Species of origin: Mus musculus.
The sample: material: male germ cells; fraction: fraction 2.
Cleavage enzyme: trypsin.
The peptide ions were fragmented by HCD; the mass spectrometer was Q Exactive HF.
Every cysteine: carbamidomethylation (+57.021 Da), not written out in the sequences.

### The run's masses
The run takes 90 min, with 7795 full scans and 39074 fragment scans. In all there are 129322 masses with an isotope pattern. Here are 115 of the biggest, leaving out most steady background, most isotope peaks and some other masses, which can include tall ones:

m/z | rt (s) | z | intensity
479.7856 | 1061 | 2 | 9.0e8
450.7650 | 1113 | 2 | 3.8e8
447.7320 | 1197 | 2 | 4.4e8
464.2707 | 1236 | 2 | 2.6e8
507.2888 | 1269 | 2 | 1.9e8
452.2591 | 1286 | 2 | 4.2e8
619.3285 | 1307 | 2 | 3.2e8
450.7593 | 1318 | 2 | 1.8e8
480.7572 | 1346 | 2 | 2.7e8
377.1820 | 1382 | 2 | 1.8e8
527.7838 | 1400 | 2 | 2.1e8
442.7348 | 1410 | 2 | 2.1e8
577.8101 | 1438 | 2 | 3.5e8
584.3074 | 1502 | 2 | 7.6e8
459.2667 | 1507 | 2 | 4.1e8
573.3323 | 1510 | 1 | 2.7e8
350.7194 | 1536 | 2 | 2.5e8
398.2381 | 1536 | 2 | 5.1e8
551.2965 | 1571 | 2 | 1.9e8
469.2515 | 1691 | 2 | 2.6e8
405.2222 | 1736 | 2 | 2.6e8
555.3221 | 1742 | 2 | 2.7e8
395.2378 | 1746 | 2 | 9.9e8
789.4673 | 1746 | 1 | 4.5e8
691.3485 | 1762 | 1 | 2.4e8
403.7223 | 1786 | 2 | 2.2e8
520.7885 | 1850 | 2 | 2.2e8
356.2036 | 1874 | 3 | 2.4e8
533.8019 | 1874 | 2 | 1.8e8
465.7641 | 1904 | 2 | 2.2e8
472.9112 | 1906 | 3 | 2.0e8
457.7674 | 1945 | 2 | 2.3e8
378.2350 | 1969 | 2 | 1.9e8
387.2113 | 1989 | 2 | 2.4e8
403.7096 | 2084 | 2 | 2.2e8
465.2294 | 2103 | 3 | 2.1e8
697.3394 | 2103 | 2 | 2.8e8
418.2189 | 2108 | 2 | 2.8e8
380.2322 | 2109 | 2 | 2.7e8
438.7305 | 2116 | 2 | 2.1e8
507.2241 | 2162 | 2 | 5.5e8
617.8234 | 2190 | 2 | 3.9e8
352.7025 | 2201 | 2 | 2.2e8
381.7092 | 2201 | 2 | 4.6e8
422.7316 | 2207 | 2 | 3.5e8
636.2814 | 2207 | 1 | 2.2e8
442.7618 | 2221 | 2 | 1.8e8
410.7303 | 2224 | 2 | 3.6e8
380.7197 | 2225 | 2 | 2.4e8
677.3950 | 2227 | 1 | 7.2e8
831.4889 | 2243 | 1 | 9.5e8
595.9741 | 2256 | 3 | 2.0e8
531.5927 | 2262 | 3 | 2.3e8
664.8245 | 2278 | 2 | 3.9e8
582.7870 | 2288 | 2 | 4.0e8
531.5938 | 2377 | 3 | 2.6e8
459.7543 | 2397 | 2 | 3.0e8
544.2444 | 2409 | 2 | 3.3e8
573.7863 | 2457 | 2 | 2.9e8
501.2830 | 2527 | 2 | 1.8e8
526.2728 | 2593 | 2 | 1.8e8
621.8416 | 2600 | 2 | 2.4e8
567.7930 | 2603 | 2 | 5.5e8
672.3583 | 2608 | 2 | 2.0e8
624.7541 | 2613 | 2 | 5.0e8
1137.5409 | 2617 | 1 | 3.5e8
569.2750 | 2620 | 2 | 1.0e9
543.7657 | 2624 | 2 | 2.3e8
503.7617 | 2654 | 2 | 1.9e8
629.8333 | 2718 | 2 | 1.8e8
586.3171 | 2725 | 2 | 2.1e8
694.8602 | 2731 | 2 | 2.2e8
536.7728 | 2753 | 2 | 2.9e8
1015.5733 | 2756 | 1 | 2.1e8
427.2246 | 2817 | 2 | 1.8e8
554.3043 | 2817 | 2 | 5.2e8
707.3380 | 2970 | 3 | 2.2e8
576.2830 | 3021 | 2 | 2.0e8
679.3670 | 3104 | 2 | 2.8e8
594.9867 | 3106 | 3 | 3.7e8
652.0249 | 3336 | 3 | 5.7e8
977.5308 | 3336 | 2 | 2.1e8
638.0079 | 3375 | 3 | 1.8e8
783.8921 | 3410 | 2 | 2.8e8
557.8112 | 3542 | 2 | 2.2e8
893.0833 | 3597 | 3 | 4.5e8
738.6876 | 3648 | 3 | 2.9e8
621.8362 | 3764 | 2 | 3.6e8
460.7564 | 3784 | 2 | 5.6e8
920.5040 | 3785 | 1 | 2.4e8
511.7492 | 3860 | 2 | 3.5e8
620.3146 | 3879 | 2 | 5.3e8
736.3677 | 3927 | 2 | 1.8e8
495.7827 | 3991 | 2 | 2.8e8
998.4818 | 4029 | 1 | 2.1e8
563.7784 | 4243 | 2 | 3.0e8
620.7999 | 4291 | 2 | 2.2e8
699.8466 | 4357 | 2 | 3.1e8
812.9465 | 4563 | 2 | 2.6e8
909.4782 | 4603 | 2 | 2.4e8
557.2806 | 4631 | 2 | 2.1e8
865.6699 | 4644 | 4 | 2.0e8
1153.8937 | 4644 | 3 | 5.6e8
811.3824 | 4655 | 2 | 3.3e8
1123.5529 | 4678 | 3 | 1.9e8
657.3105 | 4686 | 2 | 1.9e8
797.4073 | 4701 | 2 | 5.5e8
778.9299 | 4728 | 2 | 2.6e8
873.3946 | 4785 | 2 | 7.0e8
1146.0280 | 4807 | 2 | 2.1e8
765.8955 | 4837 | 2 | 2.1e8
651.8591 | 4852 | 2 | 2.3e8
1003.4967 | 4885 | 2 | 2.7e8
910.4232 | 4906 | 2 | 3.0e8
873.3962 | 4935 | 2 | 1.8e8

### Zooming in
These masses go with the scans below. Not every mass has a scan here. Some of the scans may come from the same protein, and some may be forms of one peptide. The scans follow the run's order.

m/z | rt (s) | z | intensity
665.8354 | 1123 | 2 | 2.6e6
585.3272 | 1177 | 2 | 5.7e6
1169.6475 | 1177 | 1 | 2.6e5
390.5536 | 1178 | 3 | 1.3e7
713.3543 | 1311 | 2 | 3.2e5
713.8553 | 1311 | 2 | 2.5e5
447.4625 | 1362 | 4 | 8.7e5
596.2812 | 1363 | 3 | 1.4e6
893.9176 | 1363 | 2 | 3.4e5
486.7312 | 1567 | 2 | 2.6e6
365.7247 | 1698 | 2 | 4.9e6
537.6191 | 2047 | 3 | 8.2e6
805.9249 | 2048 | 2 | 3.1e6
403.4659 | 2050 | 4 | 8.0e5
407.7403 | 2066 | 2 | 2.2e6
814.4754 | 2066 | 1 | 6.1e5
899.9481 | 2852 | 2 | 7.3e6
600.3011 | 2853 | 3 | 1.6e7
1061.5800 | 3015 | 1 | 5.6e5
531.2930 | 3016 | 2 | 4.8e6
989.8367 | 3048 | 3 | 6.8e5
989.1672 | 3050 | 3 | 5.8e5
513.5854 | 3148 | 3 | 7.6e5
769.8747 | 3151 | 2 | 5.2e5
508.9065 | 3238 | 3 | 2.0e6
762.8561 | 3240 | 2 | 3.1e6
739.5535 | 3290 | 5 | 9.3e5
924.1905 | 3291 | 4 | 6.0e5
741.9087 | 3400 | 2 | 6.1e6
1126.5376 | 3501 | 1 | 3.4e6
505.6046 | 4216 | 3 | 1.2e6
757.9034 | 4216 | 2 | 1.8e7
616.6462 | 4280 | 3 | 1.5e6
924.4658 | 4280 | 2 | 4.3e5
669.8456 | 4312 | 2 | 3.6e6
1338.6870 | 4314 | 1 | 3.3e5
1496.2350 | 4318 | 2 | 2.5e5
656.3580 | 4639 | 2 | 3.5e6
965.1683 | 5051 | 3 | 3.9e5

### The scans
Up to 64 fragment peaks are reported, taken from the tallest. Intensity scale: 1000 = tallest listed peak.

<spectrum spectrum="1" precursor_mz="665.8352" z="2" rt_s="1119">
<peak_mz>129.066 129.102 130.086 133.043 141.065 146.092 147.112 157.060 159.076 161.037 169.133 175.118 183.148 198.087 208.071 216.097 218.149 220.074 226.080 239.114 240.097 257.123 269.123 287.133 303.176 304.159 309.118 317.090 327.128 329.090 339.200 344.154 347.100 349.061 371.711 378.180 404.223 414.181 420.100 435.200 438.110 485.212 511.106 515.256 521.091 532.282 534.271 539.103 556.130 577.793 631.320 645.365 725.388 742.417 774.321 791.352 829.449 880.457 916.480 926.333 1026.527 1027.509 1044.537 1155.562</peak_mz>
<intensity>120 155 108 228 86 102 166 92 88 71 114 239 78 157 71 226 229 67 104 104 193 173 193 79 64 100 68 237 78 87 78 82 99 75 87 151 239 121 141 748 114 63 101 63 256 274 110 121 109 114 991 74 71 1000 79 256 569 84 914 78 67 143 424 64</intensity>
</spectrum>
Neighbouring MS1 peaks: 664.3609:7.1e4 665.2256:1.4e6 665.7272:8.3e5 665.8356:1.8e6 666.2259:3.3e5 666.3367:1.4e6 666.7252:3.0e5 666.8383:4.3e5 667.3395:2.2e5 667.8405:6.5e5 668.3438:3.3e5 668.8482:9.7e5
Matched peaks: y1 +R at 175.118; y2 +Q at 303.176; y3 +T at 404.223; y4 +Q at 532.282; y5 +I at 645.365; y6 +P at 742.417; y6++ at 371.711; y7 +S at 829.449; y8 +S at 916.480; y9 +Q at 1044.537; b2 +AS at 159.076; b3 +Q at 287.133; y4-NH3 at 515.256; y6-NH3 at 725.388; y9-H2O at 1026.527; y9-NH3 at 1027.509; y10-NH3 at 1155.562; y10-H2O++ at 577.793; b2-H2O at 141.065; b3-H2O at 269.123; int(SQ-H2O) at 198.087; int(SQ) at 216.097; int(QQ) at 257.123; int(PIQ) at 339.200; int(SQQ) at 344.154
Putative peptide: ASQQSSPIQTQR (confidence 99%)
Protein: CTD small phosphatase-like protein 2 (Ctdspl2, Q8BG15)

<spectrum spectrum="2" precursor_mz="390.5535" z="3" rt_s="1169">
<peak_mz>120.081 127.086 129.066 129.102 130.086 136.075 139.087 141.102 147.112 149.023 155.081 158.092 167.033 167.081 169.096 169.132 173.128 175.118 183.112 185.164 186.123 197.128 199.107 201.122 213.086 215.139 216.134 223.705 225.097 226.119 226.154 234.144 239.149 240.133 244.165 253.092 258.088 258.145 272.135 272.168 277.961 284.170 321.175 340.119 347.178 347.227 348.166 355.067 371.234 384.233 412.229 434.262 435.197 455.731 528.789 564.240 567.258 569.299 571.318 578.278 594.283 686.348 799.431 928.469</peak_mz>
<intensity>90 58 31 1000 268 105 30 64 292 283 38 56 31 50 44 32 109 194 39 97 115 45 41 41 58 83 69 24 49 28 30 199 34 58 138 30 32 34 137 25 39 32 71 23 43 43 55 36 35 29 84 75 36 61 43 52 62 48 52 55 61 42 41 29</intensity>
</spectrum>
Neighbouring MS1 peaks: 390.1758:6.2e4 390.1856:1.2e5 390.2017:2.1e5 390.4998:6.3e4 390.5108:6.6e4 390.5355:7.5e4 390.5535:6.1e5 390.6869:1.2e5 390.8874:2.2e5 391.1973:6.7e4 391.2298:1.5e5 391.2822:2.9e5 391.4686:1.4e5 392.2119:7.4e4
Matched peaks: y1 +K at 147.112; y2 +S at 234.144; y3 +I at 347.227; y4 +S at 434.262; y5 +H at 571.318; y6 +D at 686.348; y7 +L at 799.431; y8 +E at 928.469; y9++ +K at 528.789; b3 +IKE at 371.234; y1-H2O at 129.102; y1-NH3 at 130.086; y2-H2O at 216.134; y8-H2O++ at 455.731
Putative peptide: IKELDHSISK (confidence 99%)
Protein: Structural maintenance of chromosomes protein 2 (Smc2, Q8CG48)

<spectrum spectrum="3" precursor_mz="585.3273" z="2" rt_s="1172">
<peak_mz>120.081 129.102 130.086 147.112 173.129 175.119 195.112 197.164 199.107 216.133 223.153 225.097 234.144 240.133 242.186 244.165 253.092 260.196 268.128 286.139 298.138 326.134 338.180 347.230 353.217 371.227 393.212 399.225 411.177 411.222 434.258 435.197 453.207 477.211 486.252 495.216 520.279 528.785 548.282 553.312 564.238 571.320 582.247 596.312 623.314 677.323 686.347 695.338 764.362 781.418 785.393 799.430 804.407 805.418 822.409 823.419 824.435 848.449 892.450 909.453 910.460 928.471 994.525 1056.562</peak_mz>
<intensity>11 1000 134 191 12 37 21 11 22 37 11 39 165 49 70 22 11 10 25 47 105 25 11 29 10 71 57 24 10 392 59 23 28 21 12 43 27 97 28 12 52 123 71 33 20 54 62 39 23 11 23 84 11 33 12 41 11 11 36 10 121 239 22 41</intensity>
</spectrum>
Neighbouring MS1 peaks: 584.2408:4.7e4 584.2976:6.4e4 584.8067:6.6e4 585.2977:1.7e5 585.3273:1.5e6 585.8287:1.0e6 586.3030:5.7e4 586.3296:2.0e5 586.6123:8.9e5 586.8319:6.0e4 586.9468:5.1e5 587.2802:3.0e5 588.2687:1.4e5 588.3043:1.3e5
The same neutral mass as scan 2, in a different charge state and at about the same time. Shared peaks include that scan's y2, y3, y4, y5, y6, y7, y8 and y9++.
Matched peaks: y1 +K at 147.112; y2 +S at 234.144; y3 +I at 347.230; y4 +S at 434.258; y5 +H at 571.320; y6 +D at 686.347; y7 +L at 799.430; y8 +E at 928.471; y9 +K at 1056.562; y9++ at 528.785; b2 +IK at 242.186; b3 +E at 371.227; b7 at 823.419; y1-H2O at 129.102; y1-NH3 at 130.086; y2-H2O at 216.133; y5-H2O at 553.312; y7-H2O at 781.418; y8-H2O at 910.460; y9-NH3++ at 520.279; b3-H2O at 353.217; b7-H2O at 805.418; int(HSI) at 338.180; int(LDHS) at 453.207; int(KELD) at 486.252; int(ELDH) at 495.216
Putative peptide: IKELDHSISK (confidence 99%)
Protein: Structural maintenance of chromosomes protein 2 (Smc2, Q8CG48)

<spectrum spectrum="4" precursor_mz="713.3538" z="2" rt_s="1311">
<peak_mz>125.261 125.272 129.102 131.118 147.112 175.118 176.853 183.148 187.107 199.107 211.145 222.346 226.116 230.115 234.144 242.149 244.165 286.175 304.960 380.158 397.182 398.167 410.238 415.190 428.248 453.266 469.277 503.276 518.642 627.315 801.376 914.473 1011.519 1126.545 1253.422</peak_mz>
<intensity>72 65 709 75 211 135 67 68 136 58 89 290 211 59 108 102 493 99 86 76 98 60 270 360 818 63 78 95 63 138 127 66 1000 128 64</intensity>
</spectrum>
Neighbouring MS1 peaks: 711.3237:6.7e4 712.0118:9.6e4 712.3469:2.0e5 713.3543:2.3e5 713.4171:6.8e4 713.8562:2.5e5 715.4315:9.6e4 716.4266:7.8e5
Matched peaks: y1 +R at 175.118; y7 at 627.315; y9 +SS at 801.376; y10 +L at 914.473; y11 +P at 1011.519; y12 +D at 1126.545; b4 at 415.190; b4-H2O at 397.182; b4-NH3 at 398.167
Putative peptide: GNKDPLSSPGGPGSR (confidence 90%)
Protein: Echinoderm microtubule-associated protein-like 3 (Eml3, Q8VC03)

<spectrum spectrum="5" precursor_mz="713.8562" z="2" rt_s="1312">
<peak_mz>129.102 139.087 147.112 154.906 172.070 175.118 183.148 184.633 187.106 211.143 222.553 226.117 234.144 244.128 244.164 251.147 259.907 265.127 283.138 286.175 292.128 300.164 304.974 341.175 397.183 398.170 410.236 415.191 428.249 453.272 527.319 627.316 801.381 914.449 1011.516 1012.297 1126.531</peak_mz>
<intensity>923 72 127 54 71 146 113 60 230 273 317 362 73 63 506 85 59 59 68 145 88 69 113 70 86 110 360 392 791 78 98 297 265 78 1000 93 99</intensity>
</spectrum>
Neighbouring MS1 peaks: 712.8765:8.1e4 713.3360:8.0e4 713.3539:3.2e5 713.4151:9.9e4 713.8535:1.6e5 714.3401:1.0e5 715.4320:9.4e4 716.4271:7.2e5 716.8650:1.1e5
Matched peaks: y1 +R at 175.118; y7 at 627.316; y9 +SS at 801.381; y11 +PL at 1011.516; y12 +D at 1126.531; b2 +GN at 172.070; b3 +K at 300.164; b4 +D at 415.191; b3-NH3 at 283.138; b4-H2O at 397.183; b4-NH3 at 398.170
Putative peptide: GNKDPLSSPGGPGSR at M+1 (confidence 90%)
Protein: Echinoderm microtubule-associated protein-like 3 (Eml3, Q8VC03)

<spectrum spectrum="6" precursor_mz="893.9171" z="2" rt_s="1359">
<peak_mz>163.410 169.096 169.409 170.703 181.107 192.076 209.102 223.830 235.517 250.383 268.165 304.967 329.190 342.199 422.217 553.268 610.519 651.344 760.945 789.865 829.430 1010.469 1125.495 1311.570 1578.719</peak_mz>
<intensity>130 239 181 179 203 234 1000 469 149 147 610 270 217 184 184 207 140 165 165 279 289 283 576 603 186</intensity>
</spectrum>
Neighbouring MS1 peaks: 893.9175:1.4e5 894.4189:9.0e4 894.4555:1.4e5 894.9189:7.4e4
Matched peaks: y3 +PGR at 329.190; y10 at 1010.469; y11 +N[+0.9840] at 1125.495; y12 +W at 1311.570; y15 +PAV at 1578.719; y15++ at 789.865; b2 +AH at 209.102; a2 at 181.107; int(PA) at 169.096; int(PAV) at 268.165
Putative peptide: AHPAVWN[+0.9840]GNHGTTNPGR (confidence 90%)
Protein: Chromatin remodeling regulator CECR2 (Cecr2, E9Q2Z1)

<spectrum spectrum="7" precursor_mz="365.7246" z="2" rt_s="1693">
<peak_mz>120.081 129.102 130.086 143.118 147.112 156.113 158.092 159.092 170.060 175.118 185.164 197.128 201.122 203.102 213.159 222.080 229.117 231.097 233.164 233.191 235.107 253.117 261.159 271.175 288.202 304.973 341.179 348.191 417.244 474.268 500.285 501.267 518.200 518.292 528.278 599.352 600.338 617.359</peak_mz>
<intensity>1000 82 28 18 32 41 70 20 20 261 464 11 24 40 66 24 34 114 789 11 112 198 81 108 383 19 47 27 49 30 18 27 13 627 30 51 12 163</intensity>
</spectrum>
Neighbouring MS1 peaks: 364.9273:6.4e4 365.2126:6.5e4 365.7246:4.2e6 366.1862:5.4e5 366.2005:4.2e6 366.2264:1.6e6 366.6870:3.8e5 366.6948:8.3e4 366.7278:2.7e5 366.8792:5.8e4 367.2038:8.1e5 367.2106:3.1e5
Matched peaks: y1 +K at 147.112; y3 +NS at 348.191; y5 +AV at 518.292; y6 +V at 617.359; b2 +LV at 213.159; y1-H2O at 129.102; y1-NH3 at 130.086; y5-H2O at 500.285; y5-NH3 at 501.267; y6-H2O at 599.352; y6-NH3 at 600.338; a2 at 185.164
Putative peptide: LVAVNSK (confidence 65%)
Protein: Kelch-like protein 42 (Klhl42, Q8BFQ9), if the peptide is right

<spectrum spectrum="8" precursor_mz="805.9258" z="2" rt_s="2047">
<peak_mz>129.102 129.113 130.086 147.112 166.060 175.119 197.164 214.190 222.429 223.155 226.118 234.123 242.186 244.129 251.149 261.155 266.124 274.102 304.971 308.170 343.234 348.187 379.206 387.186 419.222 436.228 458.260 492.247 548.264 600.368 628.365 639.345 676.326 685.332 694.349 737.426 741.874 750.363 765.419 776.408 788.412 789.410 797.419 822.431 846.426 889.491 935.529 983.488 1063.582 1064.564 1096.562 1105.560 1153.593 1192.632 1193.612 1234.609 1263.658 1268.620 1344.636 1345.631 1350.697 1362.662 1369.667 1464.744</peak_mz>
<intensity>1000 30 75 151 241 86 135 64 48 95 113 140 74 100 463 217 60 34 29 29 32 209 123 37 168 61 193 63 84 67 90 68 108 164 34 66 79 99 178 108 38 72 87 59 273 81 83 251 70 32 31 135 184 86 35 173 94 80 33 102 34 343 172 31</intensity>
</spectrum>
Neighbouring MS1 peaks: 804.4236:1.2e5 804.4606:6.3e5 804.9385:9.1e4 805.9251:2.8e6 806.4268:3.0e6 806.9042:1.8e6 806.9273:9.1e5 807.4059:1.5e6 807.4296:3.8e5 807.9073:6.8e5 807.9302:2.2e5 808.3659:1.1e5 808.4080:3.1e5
Matched peaks: y1 +K at 147.112; y2 +N at 261.155; y3 +S at 348.187; y4 +A at 419.222; y5 +E at 548.264; y6 +Q at 676.326; y7 +L at 789.410; y8 +G at 846.426; y9 +H at 983.488; y9++ at 492.247; y10 +L at 1096.562; y11 +G at 1153.593; y12 +D at 1268.620; y13 +T at 1369.667; y13++ at 685.332; y14++ +I at 741.874; b2 +KI at 242.186; b3 +T at 343.234; b4 +D at 458.260; b6 +GL at 628.365; b7 +H at 765.419; b9 +GL at 935.529; b10 +Q at 1063.582; b11 +E at 1192.632; b12 +A at 1263.658; b13 +S at 1350.697; b14 +N at 1464.744; y1-H2O at 129.102; y1-NH3 at 130.086; y2-NH3 at 244.129; a2 at 214.190; a6 at 600.368; a7 at 737.426; parent-NH3++ at 797.419; int(LH-CO) at 223.155; int(LH) at 251.149; int(TDG) at 274.102; int(GLH) at 308.170; int(ITDG) at 387.186; int(HGLQ) at 436.228
Putative peptide: KITDGLHGLQEASNK (confidence 99%)
Protein: Structural maintenance of chromosomes protein 2 (Smc2, Q8CG48)

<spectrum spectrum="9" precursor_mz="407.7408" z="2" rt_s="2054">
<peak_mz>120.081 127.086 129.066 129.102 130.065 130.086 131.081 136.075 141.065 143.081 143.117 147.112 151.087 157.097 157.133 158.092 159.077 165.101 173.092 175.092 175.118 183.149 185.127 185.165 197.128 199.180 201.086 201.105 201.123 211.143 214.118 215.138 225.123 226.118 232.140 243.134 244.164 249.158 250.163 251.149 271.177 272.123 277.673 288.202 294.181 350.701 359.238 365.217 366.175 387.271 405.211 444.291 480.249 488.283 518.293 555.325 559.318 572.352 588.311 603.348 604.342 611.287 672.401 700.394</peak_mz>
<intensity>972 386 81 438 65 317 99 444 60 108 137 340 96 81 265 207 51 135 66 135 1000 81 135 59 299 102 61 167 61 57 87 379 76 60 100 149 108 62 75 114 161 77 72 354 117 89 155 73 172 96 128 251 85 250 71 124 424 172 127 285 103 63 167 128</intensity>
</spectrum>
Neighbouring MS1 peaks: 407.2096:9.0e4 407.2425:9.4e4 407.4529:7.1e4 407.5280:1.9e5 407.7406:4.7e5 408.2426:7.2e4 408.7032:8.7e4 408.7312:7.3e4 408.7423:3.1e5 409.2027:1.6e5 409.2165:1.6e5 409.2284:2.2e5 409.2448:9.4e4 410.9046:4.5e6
Matched peaks: y1 +R at 175.118; y2 +L at 288.202; y3 +A at 359.238; y4 +E at 488.283; y5 +A at 559.318; y6 +L at 672.401; b2 +AA at 143.081; y1-NH3 at 158.092; y2-NH3 at 271.177; int(AEA) at 272.123
Putative peptide: AALAEALR (confidence 95%)
Protein: Echinoderm microtubule-associated protein-like 3 (Eml3, Q8VC03)

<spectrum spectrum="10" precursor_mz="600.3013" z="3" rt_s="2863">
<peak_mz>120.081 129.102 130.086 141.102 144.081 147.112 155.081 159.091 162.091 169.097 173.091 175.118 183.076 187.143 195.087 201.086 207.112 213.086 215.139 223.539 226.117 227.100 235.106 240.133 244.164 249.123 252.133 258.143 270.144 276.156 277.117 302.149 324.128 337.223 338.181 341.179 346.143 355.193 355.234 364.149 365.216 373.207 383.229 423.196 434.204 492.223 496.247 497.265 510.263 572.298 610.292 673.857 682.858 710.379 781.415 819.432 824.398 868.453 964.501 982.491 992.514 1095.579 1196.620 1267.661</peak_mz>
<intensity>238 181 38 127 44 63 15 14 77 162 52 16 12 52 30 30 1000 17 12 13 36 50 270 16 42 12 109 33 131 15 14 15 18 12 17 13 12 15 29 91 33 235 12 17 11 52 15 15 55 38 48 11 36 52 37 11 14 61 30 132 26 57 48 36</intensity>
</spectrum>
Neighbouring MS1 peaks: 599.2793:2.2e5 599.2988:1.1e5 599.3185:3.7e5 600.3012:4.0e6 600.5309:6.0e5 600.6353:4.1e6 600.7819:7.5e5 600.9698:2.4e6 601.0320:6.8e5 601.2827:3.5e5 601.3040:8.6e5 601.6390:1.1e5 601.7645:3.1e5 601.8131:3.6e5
Matched peaks: y1 +K at 147.112; y2 +E at 276.156; y3 +P at 373.207; y4 +H at 510.263; y6 +SL at 710.379; y7 +A at 781.415; y8 +S at 868.453; y9 +N at 982.491; y10 +I at 1095.579; y11 +T at 1196.620; y12 +A at 1267.661; y13++ +P at 682.858; b2 +SF at 235.106; b3 +E at 364.149; y1-H2O at 129.102; y1-NH3 at 130.086; y2-H2O at 258.143; y3-H2O at 355.193; y13-H2O++ at 673.857; b3-H2O at 346.143; a2 at 207.112; int(AP-CO) at 141.102; int(AT-H2O) at 155.081; int(AP) at 169.097; int(AT) at 173.091; int(EA-H2O) at 183.076; int(TI-CO) at 187.143; int(EA) at 201.086; int(TI) at 215.139; int(PE) at 227.100; int(APA) at 240.133; int(FE-CO) at 249.123; int(PAT-H2O) at 252.133; int(PAT) at 270.144; int(FE) at 277.117; int(SLH) at 338.181; int(APAT) at 341.179; int(PATI) at 383.229; imm. F at 120.081
Putative peptide: SFEAPATINSASLHPEK (confidence 99%)
Protein: Serine-threonine kinase receptor-associated protein (Strap, Q9Z1Z2)

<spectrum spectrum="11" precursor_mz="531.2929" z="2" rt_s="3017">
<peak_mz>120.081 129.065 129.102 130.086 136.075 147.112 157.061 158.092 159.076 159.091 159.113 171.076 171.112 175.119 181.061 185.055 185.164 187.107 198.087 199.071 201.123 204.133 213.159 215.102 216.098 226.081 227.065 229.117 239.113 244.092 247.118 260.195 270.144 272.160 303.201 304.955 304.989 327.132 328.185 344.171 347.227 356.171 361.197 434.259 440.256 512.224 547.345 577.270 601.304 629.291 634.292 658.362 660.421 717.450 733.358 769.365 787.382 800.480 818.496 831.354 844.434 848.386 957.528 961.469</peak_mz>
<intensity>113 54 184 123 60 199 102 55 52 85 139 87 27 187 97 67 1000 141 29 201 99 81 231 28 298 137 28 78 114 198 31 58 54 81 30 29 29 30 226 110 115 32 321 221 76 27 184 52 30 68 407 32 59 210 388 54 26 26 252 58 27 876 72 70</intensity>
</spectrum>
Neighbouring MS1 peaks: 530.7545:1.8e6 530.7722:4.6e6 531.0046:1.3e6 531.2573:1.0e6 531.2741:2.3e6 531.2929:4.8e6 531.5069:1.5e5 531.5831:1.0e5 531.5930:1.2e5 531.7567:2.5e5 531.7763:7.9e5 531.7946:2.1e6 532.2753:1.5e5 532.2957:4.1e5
Matched peaks: y1 +K at 147.112; y2 +I at 260.195; y3 +S at 347.227; y4 +S at 434.259; y5 +L at 547.345; y6 +L at 660.421; y7 +G at 717.450; y8 +T at 818.496; b2 +NE at 244.092; y1-H2O at 129.102; y1-NH3 at 130.086; y8-H2O at 800.480; b2-H2O at 226.081; b2-NH3 at 227.065; b3-H2O at 327.132; a2 at 216.098; int(TGL) at 272.160
Putative peptide: NETGLLSSIK (confidence 99%)
Protein: CTD small phosphatase-like protein 2 (Ctdspl2, Q8BG15)
Apparently also in the isolation window: VIDVGSEWR/2 at m/z 530.77, with y1 at 175.119; b2 at 213.159; b3 at 328.185; y2 at 361.197; y4 at 577.270; y5 at 634.292; y6 at 733.358; y7 at 848.386; y8 at 961.469

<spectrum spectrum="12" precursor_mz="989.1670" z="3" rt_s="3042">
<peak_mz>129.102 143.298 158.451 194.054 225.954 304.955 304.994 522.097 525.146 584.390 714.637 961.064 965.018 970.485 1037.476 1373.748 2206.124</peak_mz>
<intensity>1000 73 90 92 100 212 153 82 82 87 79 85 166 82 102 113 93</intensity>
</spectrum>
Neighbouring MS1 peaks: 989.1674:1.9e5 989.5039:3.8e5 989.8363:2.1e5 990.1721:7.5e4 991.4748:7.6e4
Matched peaks: y13 at 1373.748; y19++ at 965.018; b9 at 1037.476; y1-H2O at 129.102
Putative peptide: KYSEVDDSLPSGGEKPSKNETGLLSSIK (confidence 60%)
Protein: CTD small phosphatase-like protein 2 (Ctdspl2, Q8BG15), if the peptide is right

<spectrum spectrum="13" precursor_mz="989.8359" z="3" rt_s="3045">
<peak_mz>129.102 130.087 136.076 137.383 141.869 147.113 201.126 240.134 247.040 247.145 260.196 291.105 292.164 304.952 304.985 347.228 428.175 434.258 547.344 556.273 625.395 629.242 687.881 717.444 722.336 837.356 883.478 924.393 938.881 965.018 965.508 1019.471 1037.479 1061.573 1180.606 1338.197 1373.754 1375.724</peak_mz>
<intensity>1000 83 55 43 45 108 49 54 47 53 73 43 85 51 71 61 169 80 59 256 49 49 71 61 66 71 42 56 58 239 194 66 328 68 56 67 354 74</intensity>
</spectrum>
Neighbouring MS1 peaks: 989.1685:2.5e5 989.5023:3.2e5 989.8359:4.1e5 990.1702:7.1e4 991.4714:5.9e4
Matched peaks: y1 +K at 147.113; y2 +I at 260.196; y3 +S at 347.228; y4 +S at 434.258; y5 +L at 547.344; y7 +GL at 717.444; y10 +NET at 1061.573; y13 +PSK at 1373.754; y19++ at 965.018; b2 +KY at 292.164; b6 at 722.336; b7 +D at 837.356; b8 +S at 924.393; b9 +L at 1037.479; y1-H2O at 129.102; y1-NH3 at 130.087; b9-H2O at 1019.471; int(PSGGE) at 428.175; int(PSKNE) at 556.273; imm. Y at 136.076
Putative peptide: KYSEVDDSLPSGGEKPSKNETGLLSSIK at M+2 (confidence 90%)
Protein: CTD small phosphatase-like protein 2 (Ctdspl2, Q8BG15)

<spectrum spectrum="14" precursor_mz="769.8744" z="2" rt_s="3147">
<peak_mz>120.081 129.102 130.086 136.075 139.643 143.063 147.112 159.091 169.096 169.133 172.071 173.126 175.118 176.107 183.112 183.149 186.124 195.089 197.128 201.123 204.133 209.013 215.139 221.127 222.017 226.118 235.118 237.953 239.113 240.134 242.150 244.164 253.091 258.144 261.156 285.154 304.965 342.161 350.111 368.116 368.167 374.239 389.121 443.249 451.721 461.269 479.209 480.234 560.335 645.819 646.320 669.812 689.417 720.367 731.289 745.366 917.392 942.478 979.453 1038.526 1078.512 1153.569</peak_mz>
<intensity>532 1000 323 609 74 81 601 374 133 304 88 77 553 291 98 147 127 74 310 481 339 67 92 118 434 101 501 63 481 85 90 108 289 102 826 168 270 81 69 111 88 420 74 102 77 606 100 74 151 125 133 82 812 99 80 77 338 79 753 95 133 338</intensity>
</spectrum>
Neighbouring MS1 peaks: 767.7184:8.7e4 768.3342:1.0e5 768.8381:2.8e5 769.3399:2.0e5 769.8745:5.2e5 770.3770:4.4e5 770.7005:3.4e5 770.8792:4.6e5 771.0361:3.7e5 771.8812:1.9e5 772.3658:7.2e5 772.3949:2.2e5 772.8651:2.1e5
Matched peaks: y1 +K at 147.112; y2 +G at 204.133; y3 +G at 261.156; y4 +L at 374.239; y5 +S at 461.269; y6 +V at 560.335; y10 at 1038.526; y11 +D at 1153.569; y12++ +H at 645.819; y1-H2O at 129.102; y1-NH3 at 130.086; y2-H2O at 186.124; b3-H2O at 368.167; a2 at 221.127; int(SLG-H2O) at 240.134; int(SLG) at 258.144; int(HDD) at 368.116; int(DSYL) at 479.209; imm. F at 120.081; imm. Y at 136.075; y12++ isotope at 646.320
Putative peptide: FTHDDSYLVSLGGK (confidence 99%)
Protein: Echinoderm microtubule-associated protein-like 3 (Eml3, Q8VC03)

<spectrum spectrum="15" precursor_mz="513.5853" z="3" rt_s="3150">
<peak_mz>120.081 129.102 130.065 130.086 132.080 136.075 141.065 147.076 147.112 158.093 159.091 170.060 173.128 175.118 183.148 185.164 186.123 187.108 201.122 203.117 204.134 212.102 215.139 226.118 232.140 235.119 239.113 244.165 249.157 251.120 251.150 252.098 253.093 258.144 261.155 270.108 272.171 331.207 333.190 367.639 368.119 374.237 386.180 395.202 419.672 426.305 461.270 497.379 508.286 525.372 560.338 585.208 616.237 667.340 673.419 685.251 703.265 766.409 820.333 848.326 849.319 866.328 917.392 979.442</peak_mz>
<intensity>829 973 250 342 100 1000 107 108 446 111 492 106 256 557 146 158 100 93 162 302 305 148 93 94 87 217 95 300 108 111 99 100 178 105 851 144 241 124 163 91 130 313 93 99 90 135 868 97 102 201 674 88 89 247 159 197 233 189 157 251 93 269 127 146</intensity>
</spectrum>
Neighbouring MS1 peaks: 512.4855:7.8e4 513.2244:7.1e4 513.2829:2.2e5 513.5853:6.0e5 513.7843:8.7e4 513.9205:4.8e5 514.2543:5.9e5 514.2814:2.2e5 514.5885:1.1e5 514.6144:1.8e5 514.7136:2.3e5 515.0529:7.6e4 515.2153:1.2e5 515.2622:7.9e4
Same neutral mass as scan 14, in a different charge state and at about the same time. Shared peaks include scan 14's y1, y2, y3, y4, y5 and y6.
Matched peaks: y1 +K at 147.112; y2 +G at 204.134; y3 +G at 261.155; y4 +L at 374.237; y5 +S at 461.270; y6 +V at 560.338; y7 +L at 673.419; b3 +FTH at 386.180; b5 +DD at 616.237; b6 +S at 703.265; b7 +Y at 866.328; y1-H2O at 129.102; y1-NH3 at 130.086; y2-H2O at 186.123; y2-NH3 at 187.108; b6-H2O at 685.251; b7-H2O at 848.326; int(SL-CO) at 173.128; int(SL) at 201.122; int(TH) at 239.113; int(HD) at 253.093; int(SLG) at 258.144; int(HDD) at 368.119; imm. F at 120.081; imm. Y at 136.075
Putative peptide: FTHDDSYLVSLGGK (confidence 99%)
Protein: Echinoderm microtubule-associated protein-like 3 (Eml3, Q8VC03)

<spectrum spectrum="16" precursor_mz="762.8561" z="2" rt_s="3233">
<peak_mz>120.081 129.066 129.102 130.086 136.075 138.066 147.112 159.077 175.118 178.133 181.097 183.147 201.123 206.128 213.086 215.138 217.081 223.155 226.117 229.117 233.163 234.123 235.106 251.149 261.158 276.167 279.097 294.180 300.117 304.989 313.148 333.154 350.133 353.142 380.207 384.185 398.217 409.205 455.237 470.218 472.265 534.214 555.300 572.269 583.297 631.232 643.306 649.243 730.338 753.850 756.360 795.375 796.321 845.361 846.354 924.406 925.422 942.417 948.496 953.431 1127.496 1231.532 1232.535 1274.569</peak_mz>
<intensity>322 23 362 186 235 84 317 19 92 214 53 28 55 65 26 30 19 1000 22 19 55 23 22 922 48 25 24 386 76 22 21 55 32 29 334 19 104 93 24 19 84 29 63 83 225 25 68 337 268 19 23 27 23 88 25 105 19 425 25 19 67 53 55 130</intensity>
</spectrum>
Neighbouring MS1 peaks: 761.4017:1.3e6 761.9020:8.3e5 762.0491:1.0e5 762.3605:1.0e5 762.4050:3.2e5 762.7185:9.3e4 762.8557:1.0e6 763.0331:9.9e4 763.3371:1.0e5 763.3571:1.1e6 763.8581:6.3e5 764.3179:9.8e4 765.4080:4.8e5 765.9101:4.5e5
Matched peaks: y1 +K at 147.112; y2 +F at 294.180; y3 +D at 409.205; y4 +Y at 572.269; y5 +A at 643.306; y6 +S at 730.338; y7 +N[+0.9840] at 845.361; y8 +P at 942.417; y10 +GQ at 1127.496; y11 +F at 1274.569; b2 +HL at 251.149; b3 +F at 398.217; b4 +G at 455.237; b5 +Q at 583.297; b7 +PN[+0.9840] at 795.375; b11 at 1231.532; y1-H2O at 129.102; y1-NH3 at 130.086; y2-H2O at 276.167; y8-H2O at 924.406; b3-H2O at 380.207; a2 at 223.155; a5 at 555.300; parent-H2O++ at 753.850; int(SA) at 159.077; int(PN[+0.9840]) at 213.086; int(QP) at 226.117; int(LF-CO) at 233.163; int(AY) at 235.106; int(LF) at 261.158; int(YD) at 279.097; int(PN[+0.9840]S) at 300.117; int(FGQ) at 333.154; int(AYD) at 350.133; int(PN[+0.9840]SAY) at 534.214; int(PN[+0.9840]SAYD) at 649.243; imm. F at 120.081; imm. Y at 136.075; b11 isotope at 1232.535
Putative peptide: HLFGQPN[+0.9840]SAYDFK (confidence 99%)
Protein: Structural maintenance of chromosomes protein 2 (Smc2, Q8CG48)

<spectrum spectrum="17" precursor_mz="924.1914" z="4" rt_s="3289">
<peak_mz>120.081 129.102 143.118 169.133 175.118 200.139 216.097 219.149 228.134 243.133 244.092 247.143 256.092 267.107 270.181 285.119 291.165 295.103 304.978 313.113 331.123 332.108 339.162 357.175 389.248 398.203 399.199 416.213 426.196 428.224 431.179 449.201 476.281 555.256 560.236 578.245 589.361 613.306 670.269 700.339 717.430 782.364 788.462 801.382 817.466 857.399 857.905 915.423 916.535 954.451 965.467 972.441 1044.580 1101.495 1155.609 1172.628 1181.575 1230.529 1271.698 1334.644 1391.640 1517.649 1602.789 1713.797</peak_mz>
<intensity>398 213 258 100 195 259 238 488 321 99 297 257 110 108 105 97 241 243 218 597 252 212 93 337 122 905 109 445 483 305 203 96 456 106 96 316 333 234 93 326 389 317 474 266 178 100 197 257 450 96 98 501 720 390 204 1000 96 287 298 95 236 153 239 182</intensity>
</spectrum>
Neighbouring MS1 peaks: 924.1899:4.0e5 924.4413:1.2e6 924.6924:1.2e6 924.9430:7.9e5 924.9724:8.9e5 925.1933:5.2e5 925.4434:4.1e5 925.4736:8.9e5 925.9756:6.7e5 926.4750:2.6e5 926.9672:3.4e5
Matched peaks: y3 +SGK at 291.165; y4 +H at 428.224; y6 +GQ at 613.306; y7 +S at 700.339; y8 +T at 801.382; y9 +N at 915.423; y10 +G at 972.441; y11 +E at 1101.495; y12 +E at 1230.529; y17 at 1713.797; y17++ at 857.399; y28+++ at 965.467; b4 at 331.123; y1-H2O at 129.102; y10-H2O at 954.451; b3-H2O at 256.092; b4-H2O at 313.113; b5-H2O at 426.196; b7-NH3 at 670.269; b8-H2O at 782.364; int(IEN) at 357.175; int(LNTS) at 416.213; y17++ isotope at 857.905
Putative peptide: EGSGIENLLNTSGSEHVQKPVSSLEEGNTSGQHSGK (confidence 90%)
Protein: Histone-lysine N-methyltransferase PRDM9 (Prdm9, Q96EQ9)
Apparently also in the isolation window: VFSDEVQQQAQLSTIR/2 at m/z 924.97, with y1 at 175.118; b2 at 247.143; y3 at 389.248; b4 at 449.201; y4 at 476.281; b5 at 578.245; y5 at 589.361; y7 at 788.462; y9 at 1044.580; y10 at 1172.628; y11 at 1271.698

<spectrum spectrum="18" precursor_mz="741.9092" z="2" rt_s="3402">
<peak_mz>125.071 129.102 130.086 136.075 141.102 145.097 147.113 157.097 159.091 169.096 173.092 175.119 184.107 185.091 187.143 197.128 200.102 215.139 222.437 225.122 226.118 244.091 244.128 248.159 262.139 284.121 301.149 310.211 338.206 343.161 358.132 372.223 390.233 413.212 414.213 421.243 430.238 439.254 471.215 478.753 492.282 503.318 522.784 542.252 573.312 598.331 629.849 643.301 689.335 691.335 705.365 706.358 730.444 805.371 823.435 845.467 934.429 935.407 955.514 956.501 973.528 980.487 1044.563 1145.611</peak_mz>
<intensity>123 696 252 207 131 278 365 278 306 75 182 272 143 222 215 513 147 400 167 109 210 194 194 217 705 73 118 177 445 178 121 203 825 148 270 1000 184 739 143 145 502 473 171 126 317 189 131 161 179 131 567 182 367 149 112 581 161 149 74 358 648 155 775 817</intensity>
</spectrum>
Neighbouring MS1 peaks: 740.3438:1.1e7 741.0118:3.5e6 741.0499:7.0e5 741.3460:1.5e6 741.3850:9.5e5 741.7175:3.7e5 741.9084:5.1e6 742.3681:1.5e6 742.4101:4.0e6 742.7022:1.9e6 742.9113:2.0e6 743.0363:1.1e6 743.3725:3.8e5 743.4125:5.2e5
Matched peaks: y1 +K at 147.113; y2 +D at 262.139; y3 +K at 390.233; y4 +I at 503.318; y6 +NI at 730.444; y7 +D at 845.467; y8 +Q at 973.528; y9 +A at 1044.563; y9++ at 522.784; y10 +T at 1145.611; y10++ at 573.312; y11++ +I at 629.849; b2 +[-17.0265]-QI at 225.122; b3 +I at 338.206; b4 +T at 439.254; y1-H2O at 129.102; y1-NH3 at 130.086; y2-H2O at 244.128; y3-H2O at 372.223; y8-H2O at 955.514; y8-NH3 at 956.501; y8-NH3++ at 478.753; b4-H2O at 421.243; b5-H2O at 492.282; a2 at 197.128; a3 at 310.211; int(TA-CO) at 145.097; int(TA) at 173.092; int(IT-CO) at 187.143; int(AQ) at 200.102; int(IT) at 215.139; int(QD) at 244.091; int(TAQ) at 301.149; int(DNI) at 343.161; int(QDN) at 358.132; int(QDNI) at 471.215
Putative peptide: [-17.0265]-QIITAQDNIIKDK (confidence 99%)
Protein: Structural maintenance of chromosomes protein 2 (Smc2, Q8CG48)

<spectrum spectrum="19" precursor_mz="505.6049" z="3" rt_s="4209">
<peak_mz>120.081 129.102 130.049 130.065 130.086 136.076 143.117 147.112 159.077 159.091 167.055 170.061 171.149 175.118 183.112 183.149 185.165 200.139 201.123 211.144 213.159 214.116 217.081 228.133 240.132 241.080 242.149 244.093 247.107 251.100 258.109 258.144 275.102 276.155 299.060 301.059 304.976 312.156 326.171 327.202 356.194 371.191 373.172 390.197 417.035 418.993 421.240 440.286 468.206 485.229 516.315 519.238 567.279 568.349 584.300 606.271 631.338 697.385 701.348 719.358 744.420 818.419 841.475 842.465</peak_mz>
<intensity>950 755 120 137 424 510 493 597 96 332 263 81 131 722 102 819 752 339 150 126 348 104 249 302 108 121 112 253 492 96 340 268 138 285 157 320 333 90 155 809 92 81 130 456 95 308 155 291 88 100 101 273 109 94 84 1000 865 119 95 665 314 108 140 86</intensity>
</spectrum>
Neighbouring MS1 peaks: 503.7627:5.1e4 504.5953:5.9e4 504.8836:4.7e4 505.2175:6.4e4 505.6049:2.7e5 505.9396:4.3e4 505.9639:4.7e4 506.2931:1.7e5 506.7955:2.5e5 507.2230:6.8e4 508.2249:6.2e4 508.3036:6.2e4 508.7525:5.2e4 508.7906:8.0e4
Matched peaks: y1 +K at 147.112; y2 +E at 276.155; y3 +N at 390.197; y4 +E at 519.238; y5 +S at 606.271; y6 +L at 719.358; y7 +V at 818.419; b2 +IV at 213.159; b3 +N at 327.202; b4 +L at 440.286; b5 +Q at 568.349; b6 +E at 697.385; y1-H2O at 129.102; y1-NH3 at 130.086; y2-H2O at 258.144; y3-NH3 at 373.172; y6-H2O at 701.348; a2 at 185.165; int(NLQ) at 356.194; int(LQE) at 371.191
Putative peptide: IVNLQEVLSENEK (confidence 99%)
Protein: Structural maintenance of chromosomes protein 2 (Smc2, Q8CG48)

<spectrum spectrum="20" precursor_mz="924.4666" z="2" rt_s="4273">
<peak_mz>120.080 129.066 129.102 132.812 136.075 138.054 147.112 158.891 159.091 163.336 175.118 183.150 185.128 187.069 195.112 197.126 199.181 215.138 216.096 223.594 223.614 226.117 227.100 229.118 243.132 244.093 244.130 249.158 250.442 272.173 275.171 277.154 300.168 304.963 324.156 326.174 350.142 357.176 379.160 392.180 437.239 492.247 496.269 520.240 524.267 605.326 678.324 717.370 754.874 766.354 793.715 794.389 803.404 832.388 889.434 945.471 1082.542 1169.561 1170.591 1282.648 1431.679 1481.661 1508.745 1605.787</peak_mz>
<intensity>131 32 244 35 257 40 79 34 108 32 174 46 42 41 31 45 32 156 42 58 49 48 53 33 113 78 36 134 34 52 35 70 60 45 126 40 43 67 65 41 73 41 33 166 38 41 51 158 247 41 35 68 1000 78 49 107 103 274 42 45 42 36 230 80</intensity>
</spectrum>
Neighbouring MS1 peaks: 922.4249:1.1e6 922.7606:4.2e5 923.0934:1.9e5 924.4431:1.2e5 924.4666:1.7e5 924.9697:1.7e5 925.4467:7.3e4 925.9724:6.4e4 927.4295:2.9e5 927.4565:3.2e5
Matched peaks: y1 +R at 175.118; y6 at 717.370; y7 +D at 832.388; y8 +L at 945.471; y9 +H at 1082.542; y10 +S at 1169.561; y11 +L at 1282.648; y13 +PE at 1508.745; y13++ at 754.874; y14 +P at 1605.787; y14++ at 803.404; b2 +EL at 243.132; b4 +PP at 437.239; y14-H2O++ at 794.389; a2 at 215.138; int(PP) at 195.112; int(PE) at 227.100; int(LD) at 229.118; int(PPE) at 324.156; int(PPELS) at 524.267
Putative peptide: ELPPELSHLDLNSPMR (confidence 99%)
Protein: Chromatin remodeling regulator CECR2 (Cecr2, E9Q2Z1)

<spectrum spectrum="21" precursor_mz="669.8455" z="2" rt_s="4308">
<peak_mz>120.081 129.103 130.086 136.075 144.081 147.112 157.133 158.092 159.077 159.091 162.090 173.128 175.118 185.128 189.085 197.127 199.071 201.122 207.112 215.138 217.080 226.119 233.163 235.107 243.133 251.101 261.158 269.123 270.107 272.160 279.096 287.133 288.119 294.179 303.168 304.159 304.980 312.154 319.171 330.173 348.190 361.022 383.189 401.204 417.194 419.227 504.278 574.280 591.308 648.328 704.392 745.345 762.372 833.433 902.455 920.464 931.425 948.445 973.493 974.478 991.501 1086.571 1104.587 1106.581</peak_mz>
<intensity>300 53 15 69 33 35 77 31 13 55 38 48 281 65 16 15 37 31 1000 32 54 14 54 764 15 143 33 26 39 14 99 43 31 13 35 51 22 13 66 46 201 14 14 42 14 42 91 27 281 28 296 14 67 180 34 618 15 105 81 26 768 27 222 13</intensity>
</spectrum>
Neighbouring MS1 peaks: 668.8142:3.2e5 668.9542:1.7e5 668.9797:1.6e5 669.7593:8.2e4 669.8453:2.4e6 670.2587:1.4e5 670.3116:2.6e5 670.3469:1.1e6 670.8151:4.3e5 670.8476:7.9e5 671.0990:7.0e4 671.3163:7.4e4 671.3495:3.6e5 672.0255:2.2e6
Matched peaks: y1 +R at 175.118; y2 +E at 304.159; y4 +SI at 504.278; y5 +S at 591.308; y6 +I at 704.392; y7 +E at 833.433; y8 +S at 920.464; y9 +A at 991.501; y10 +I at 1104.587; b2 +SF at 235.107; b3 +I at 348.190; b4 +A at 419.227; y1-NH3 at 158.092; y2-NH3 at 287.133; y5-NH3 at 574.280; y8-H2O at 902.455; y9-H2O at 973.493; y9-NH3 at 974.478; y10-H2O at 1086.571; a2 at 207.112; int(IA-CO) at 157.133; int(AS) at 159.077; int(IS-CO) at 173.128; int(IA) at 185.128; int(SE-CO) at 189.085; int(SE-H2O) at 199.071; int(IS) at 201.122; int(EI-CO) at 215.138; int(SE) at 217.080; int(FI-CO) at 233.163; int(EI) at 243.133; int(FI) at 261.158; int(ASE-H2O) at 270.107; int(IAS) at 272.160; int(ASE) at 288.119; int(IASE) at 401.204; int(SEIS) at 417.194; imm. F at 120.081
Putative peptide: SFIASEISSIER (confidence 99%)
Protein: Histone-lysine N-methyltransferase PRDM9 (Prdm9, Q96EQ9)

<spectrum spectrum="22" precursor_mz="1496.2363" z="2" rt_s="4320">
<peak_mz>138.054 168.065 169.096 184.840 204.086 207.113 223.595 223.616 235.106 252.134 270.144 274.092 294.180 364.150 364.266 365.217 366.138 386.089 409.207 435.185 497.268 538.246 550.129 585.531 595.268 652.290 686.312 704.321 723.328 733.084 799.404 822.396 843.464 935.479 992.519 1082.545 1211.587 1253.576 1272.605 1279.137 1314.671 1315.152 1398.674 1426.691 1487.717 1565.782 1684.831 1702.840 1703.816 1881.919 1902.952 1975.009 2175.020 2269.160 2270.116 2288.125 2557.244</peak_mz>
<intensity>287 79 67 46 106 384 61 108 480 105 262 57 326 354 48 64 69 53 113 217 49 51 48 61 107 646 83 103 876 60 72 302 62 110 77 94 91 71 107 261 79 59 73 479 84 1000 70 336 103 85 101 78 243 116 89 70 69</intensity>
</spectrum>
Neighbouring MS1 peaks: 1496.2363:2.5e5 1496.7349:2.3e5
Relative to scan 10, this peptide measures about 1192.58 Da heavier. Recurring here: that scan's b2 and b3. Moved by the same mass, divided by the ion's charge: that scan's y3 to 1565.782 (y14 here), y4 to 1702.840 (y15 here), y6 to 1902.952 (y17 here), y13++ to 1279.137 (y24++ here).
Matched peaks: y2 +FK at 294.180; y3 +D at 409.207; y4 +E at 538.246; y5 +G at 595.268; y6 +G at 652.290; y7 +A at 723.328; y8 +V at 822.396; y9 +L at 935.479; y10 +F at 1082.545; y11 +E at 1211.587; y14 +PEK at 1565.782; y15 +H at 1702.840; y17 +SL at 1902.952; y24++ at 1279.137; y25++ +A at 1314.671; b2 +SF at 235.106; b3 +E at 364.150; b4 +A at 435.185; b7 +PAT at 704.321; b14 at 1426.691; y15-H2O at 1684.831; y21-H2O at 2270.116; b7-H2O at 686.312; b13-NH3 at 1272.605; a2 at 207.113; parent-NH3++ at 1487.717; int(AP) at 169.096; int(PAT-H2O) at 252.134; int(PAT) at 270.144; int(PATIN) at 497.268
Putative peptide: SFEAPATINSASLHPEKEFLVAGGEDFK (confidence 99%)
Protein: Serine-threonine kinase receptor-associated protein (Strap, Q9Z1Z2)

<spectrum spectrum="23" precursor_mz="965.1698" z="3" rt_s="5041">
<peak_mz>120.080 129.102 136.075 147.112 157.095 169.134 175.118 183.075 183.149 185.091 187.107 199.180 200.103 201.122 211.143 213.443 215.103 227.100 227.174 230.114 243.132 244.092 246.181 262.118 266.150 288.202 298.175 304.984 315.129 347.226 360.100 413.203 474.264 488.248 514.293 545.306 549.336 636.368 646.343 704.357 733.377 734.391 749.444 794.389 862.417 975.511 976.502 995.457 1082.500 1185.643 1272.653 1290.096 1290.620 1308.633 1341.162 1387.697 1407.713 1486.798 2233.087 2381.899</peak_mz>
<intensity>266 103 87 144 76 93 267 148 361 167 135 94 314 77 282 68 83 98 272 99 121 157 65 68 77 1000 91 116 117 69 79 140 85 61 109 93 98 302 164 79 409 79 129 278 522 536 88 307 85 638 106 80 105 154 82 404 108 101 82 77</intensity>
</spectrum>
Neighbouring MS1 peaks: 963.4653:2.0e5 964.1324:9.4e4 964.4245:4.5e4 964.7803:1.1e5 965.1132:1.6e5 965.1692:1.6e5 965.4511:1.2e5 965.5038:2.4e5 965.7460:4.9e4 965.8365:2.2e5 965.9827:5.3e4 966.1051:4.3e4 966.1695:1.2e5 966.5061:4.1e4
Matched peaks: y1 +R at 175.118; y2 +L at 288.202; y4 +AD at 474.264; y5 +A at 545.306; y6 +T at 646.343; y7 +S at 733.377; y8 +E at 862.417; y9 +L at 975.511; y9++ at 488.248; y11 +PI at 1185.643; y12 +S at 1272.653; y13 +D at 1387.697; b2 +IL at 227.174; b7 at 636.368; b8 +L at 749.444; b14 at 1407.713; a2 at 199.180; int(SP-CO) at 157.095; int(PI-CO) at 183.149; int(SP) at 185.091; int(DV-CO) at 187.107; int(LS) at 201.122; int(PI) at 211.143; int(DV) at 215.103; int(LE) at 243.132; int(PPA) at 266.150; int(LSP) at 298.175; int(DED) at 360.100; int(DSPI) at 413.203; int(PPAGLL) at 549.336
Putative peptide: ILSPPAGLLSDEDVVDSPILESTAADLR (confidence 99%)
Protein: Kinesin-like protein KIF20A (Kif20a, P97329)

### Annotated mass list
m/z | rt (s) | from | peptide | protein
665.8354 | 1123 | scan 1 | ASQQSSPIQTQR | Ctdspl2
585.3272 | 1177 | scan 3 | IKELDHSISK | Smc2
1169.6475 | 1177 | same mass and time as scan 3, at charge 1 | IKELDHSISK | Smc2
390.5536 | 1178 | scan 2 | IKELDHSISK | Smc2
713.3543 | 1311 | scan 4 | GNKDPLSSPGGPGSR | Eml3
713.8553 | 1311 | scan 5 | GNKDPLSSPGGPGSR at M+1 | Eml3
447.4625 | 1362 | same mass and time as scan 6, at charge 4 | AHPAVWN[+0.9840]GNHGTTNPGR | Cecr2
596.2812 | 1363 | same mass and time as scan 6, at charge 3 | AHPAVWN[+0.9840]GNHGTTNPGR | Cecr2
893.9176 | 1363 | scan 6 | AHPAVWN[+0.9840]GNHGTTNPGR | Cecr2
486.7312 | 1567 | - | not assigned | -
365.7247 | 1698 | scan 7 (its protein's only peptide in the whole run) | LVAVNSK (uncertain) | Klhl42, if the peptide is right (rests on one peptide)
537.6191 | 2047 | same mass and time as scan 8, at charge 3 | KITDGLHGLQEASNK | Smc2
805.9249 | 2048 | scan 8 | KITDGLHGLQEASNK | Smc2
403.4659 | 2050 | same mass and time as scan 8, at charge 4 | KITDGLHGLQEASNK | Smc2
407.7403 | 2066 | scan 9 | AALAEALR | Eml3
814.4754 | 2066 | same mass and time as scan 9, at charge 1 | AALAEALR | Eml3
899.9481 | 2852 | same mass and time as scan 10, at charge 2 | SFEAPATINSASLHPEK | Strap
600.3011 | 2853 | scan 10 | SFEAPATINSASLHPEK | Strap
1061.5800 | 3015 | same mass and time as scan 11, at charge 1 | NETGLLSSIK | Ctdspl2
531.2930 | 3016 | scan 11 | NETGLLSSIK | Ctdspl2
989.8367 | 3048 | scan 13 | KYSEVDDSLPSGGEKPSKNETGLLSSIK at M+2 | Ctdspl2
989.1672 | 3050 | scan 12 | KYSEVDDSLPSGGEKPSKNETGLLSSIK (uncertain) | Ctdspl2, if the peptide is right
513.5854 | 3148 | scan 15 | FTHDDSYLVSLGGK | Eml3
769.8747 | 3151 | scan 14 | FTHDDSYLVSLGGK | Eml3
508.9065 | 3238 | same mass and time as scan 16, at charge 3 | HLFGQPN[+0.9840]SAYDFK | Smc2
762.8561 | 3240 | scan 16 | HLFGQPN[+0.9840]SAYDFK | Smc2
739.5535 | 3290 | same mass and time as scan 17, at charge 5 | EGSGIENLLNTSGSEHVQKPVSSLEEGNTSGQHSGK | Prdm9
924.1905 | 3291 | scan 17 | EGSGIENLLNTSGSEHVQKPVSSLEEGNTSGQHSGK | Prdm9
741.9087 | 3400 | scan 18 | [-17.0265]-QIITAQDNIIKDK | Smc2
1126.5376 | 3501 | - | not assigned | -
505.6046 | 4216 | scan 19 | IVNLQEVLSENEK | Smc2
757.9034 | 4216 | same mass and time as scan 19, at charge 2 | IVNLQEVLSENEK | Smc2
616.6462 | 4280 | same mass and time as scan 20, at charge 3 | ELPPELSHLDLNSPMR | Cecr2
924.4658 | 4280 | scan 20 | ELPPELSHLDLNSPMR | Cecr2
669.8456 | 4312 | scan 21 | SFIASEISSIER | Prdm9
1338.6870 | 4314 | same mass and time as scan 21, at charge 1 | SFIASEISSIER | Prdm9
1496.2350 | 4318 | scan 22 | SFEAPATINSASLHPEKEFLVAGGEDFK | Strap
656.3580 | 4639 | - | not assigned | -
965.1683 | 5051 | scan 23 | ILSPPAGLLSDEDVVDSPILESTAADLR | Kif20a

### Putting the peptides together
- Scans 1, 11 and 13: 3 peptides of CTD small phosphatase-like protein 2 (Ctdspl2, Q8BG15). These scans cover residues 8-19 and 26-53 of its 465 residues. Scan 12 may belong here too.
- Scans 2, 3, 8, 16, 18 and 19: 5 peptides of Structural maintenance of chromosomes protein 2 (Smc2, Q8CG48). These scans cover residues 260-272, 354-368, 880-892, 910-919 and 946-958 of its 1191 residues.
- Scans 4, 5, 9, 14 and 15: 3 peptides of Echinoderm microtubule-associated protein-like 3 (Eml3, Q8VC03). These scans cover residues 35-42, 192-206 and 848-861 of its 897 residues.
- Scans 6 and 20: 2 peptides of Chromatin remodeling regulator CECR2 (Cecr2, E9Q2Z1). These scans cover residues 390-405 and 758-774 of its 1453 residues.
- Scans 10 and 22: 2 peptides of Serine-threonine kinase receptor-associated protein (Strap, Q9Z1Z2). These scans cover residues 219-246 of its 350 residues.
- Scans 17 and 21: 2 peptides of Histone-lysine N-methyltransferase PRDM9 (Prdm9, Q96EQ9). These scans cover residues 132-167 and 501-512 of its 843 residues.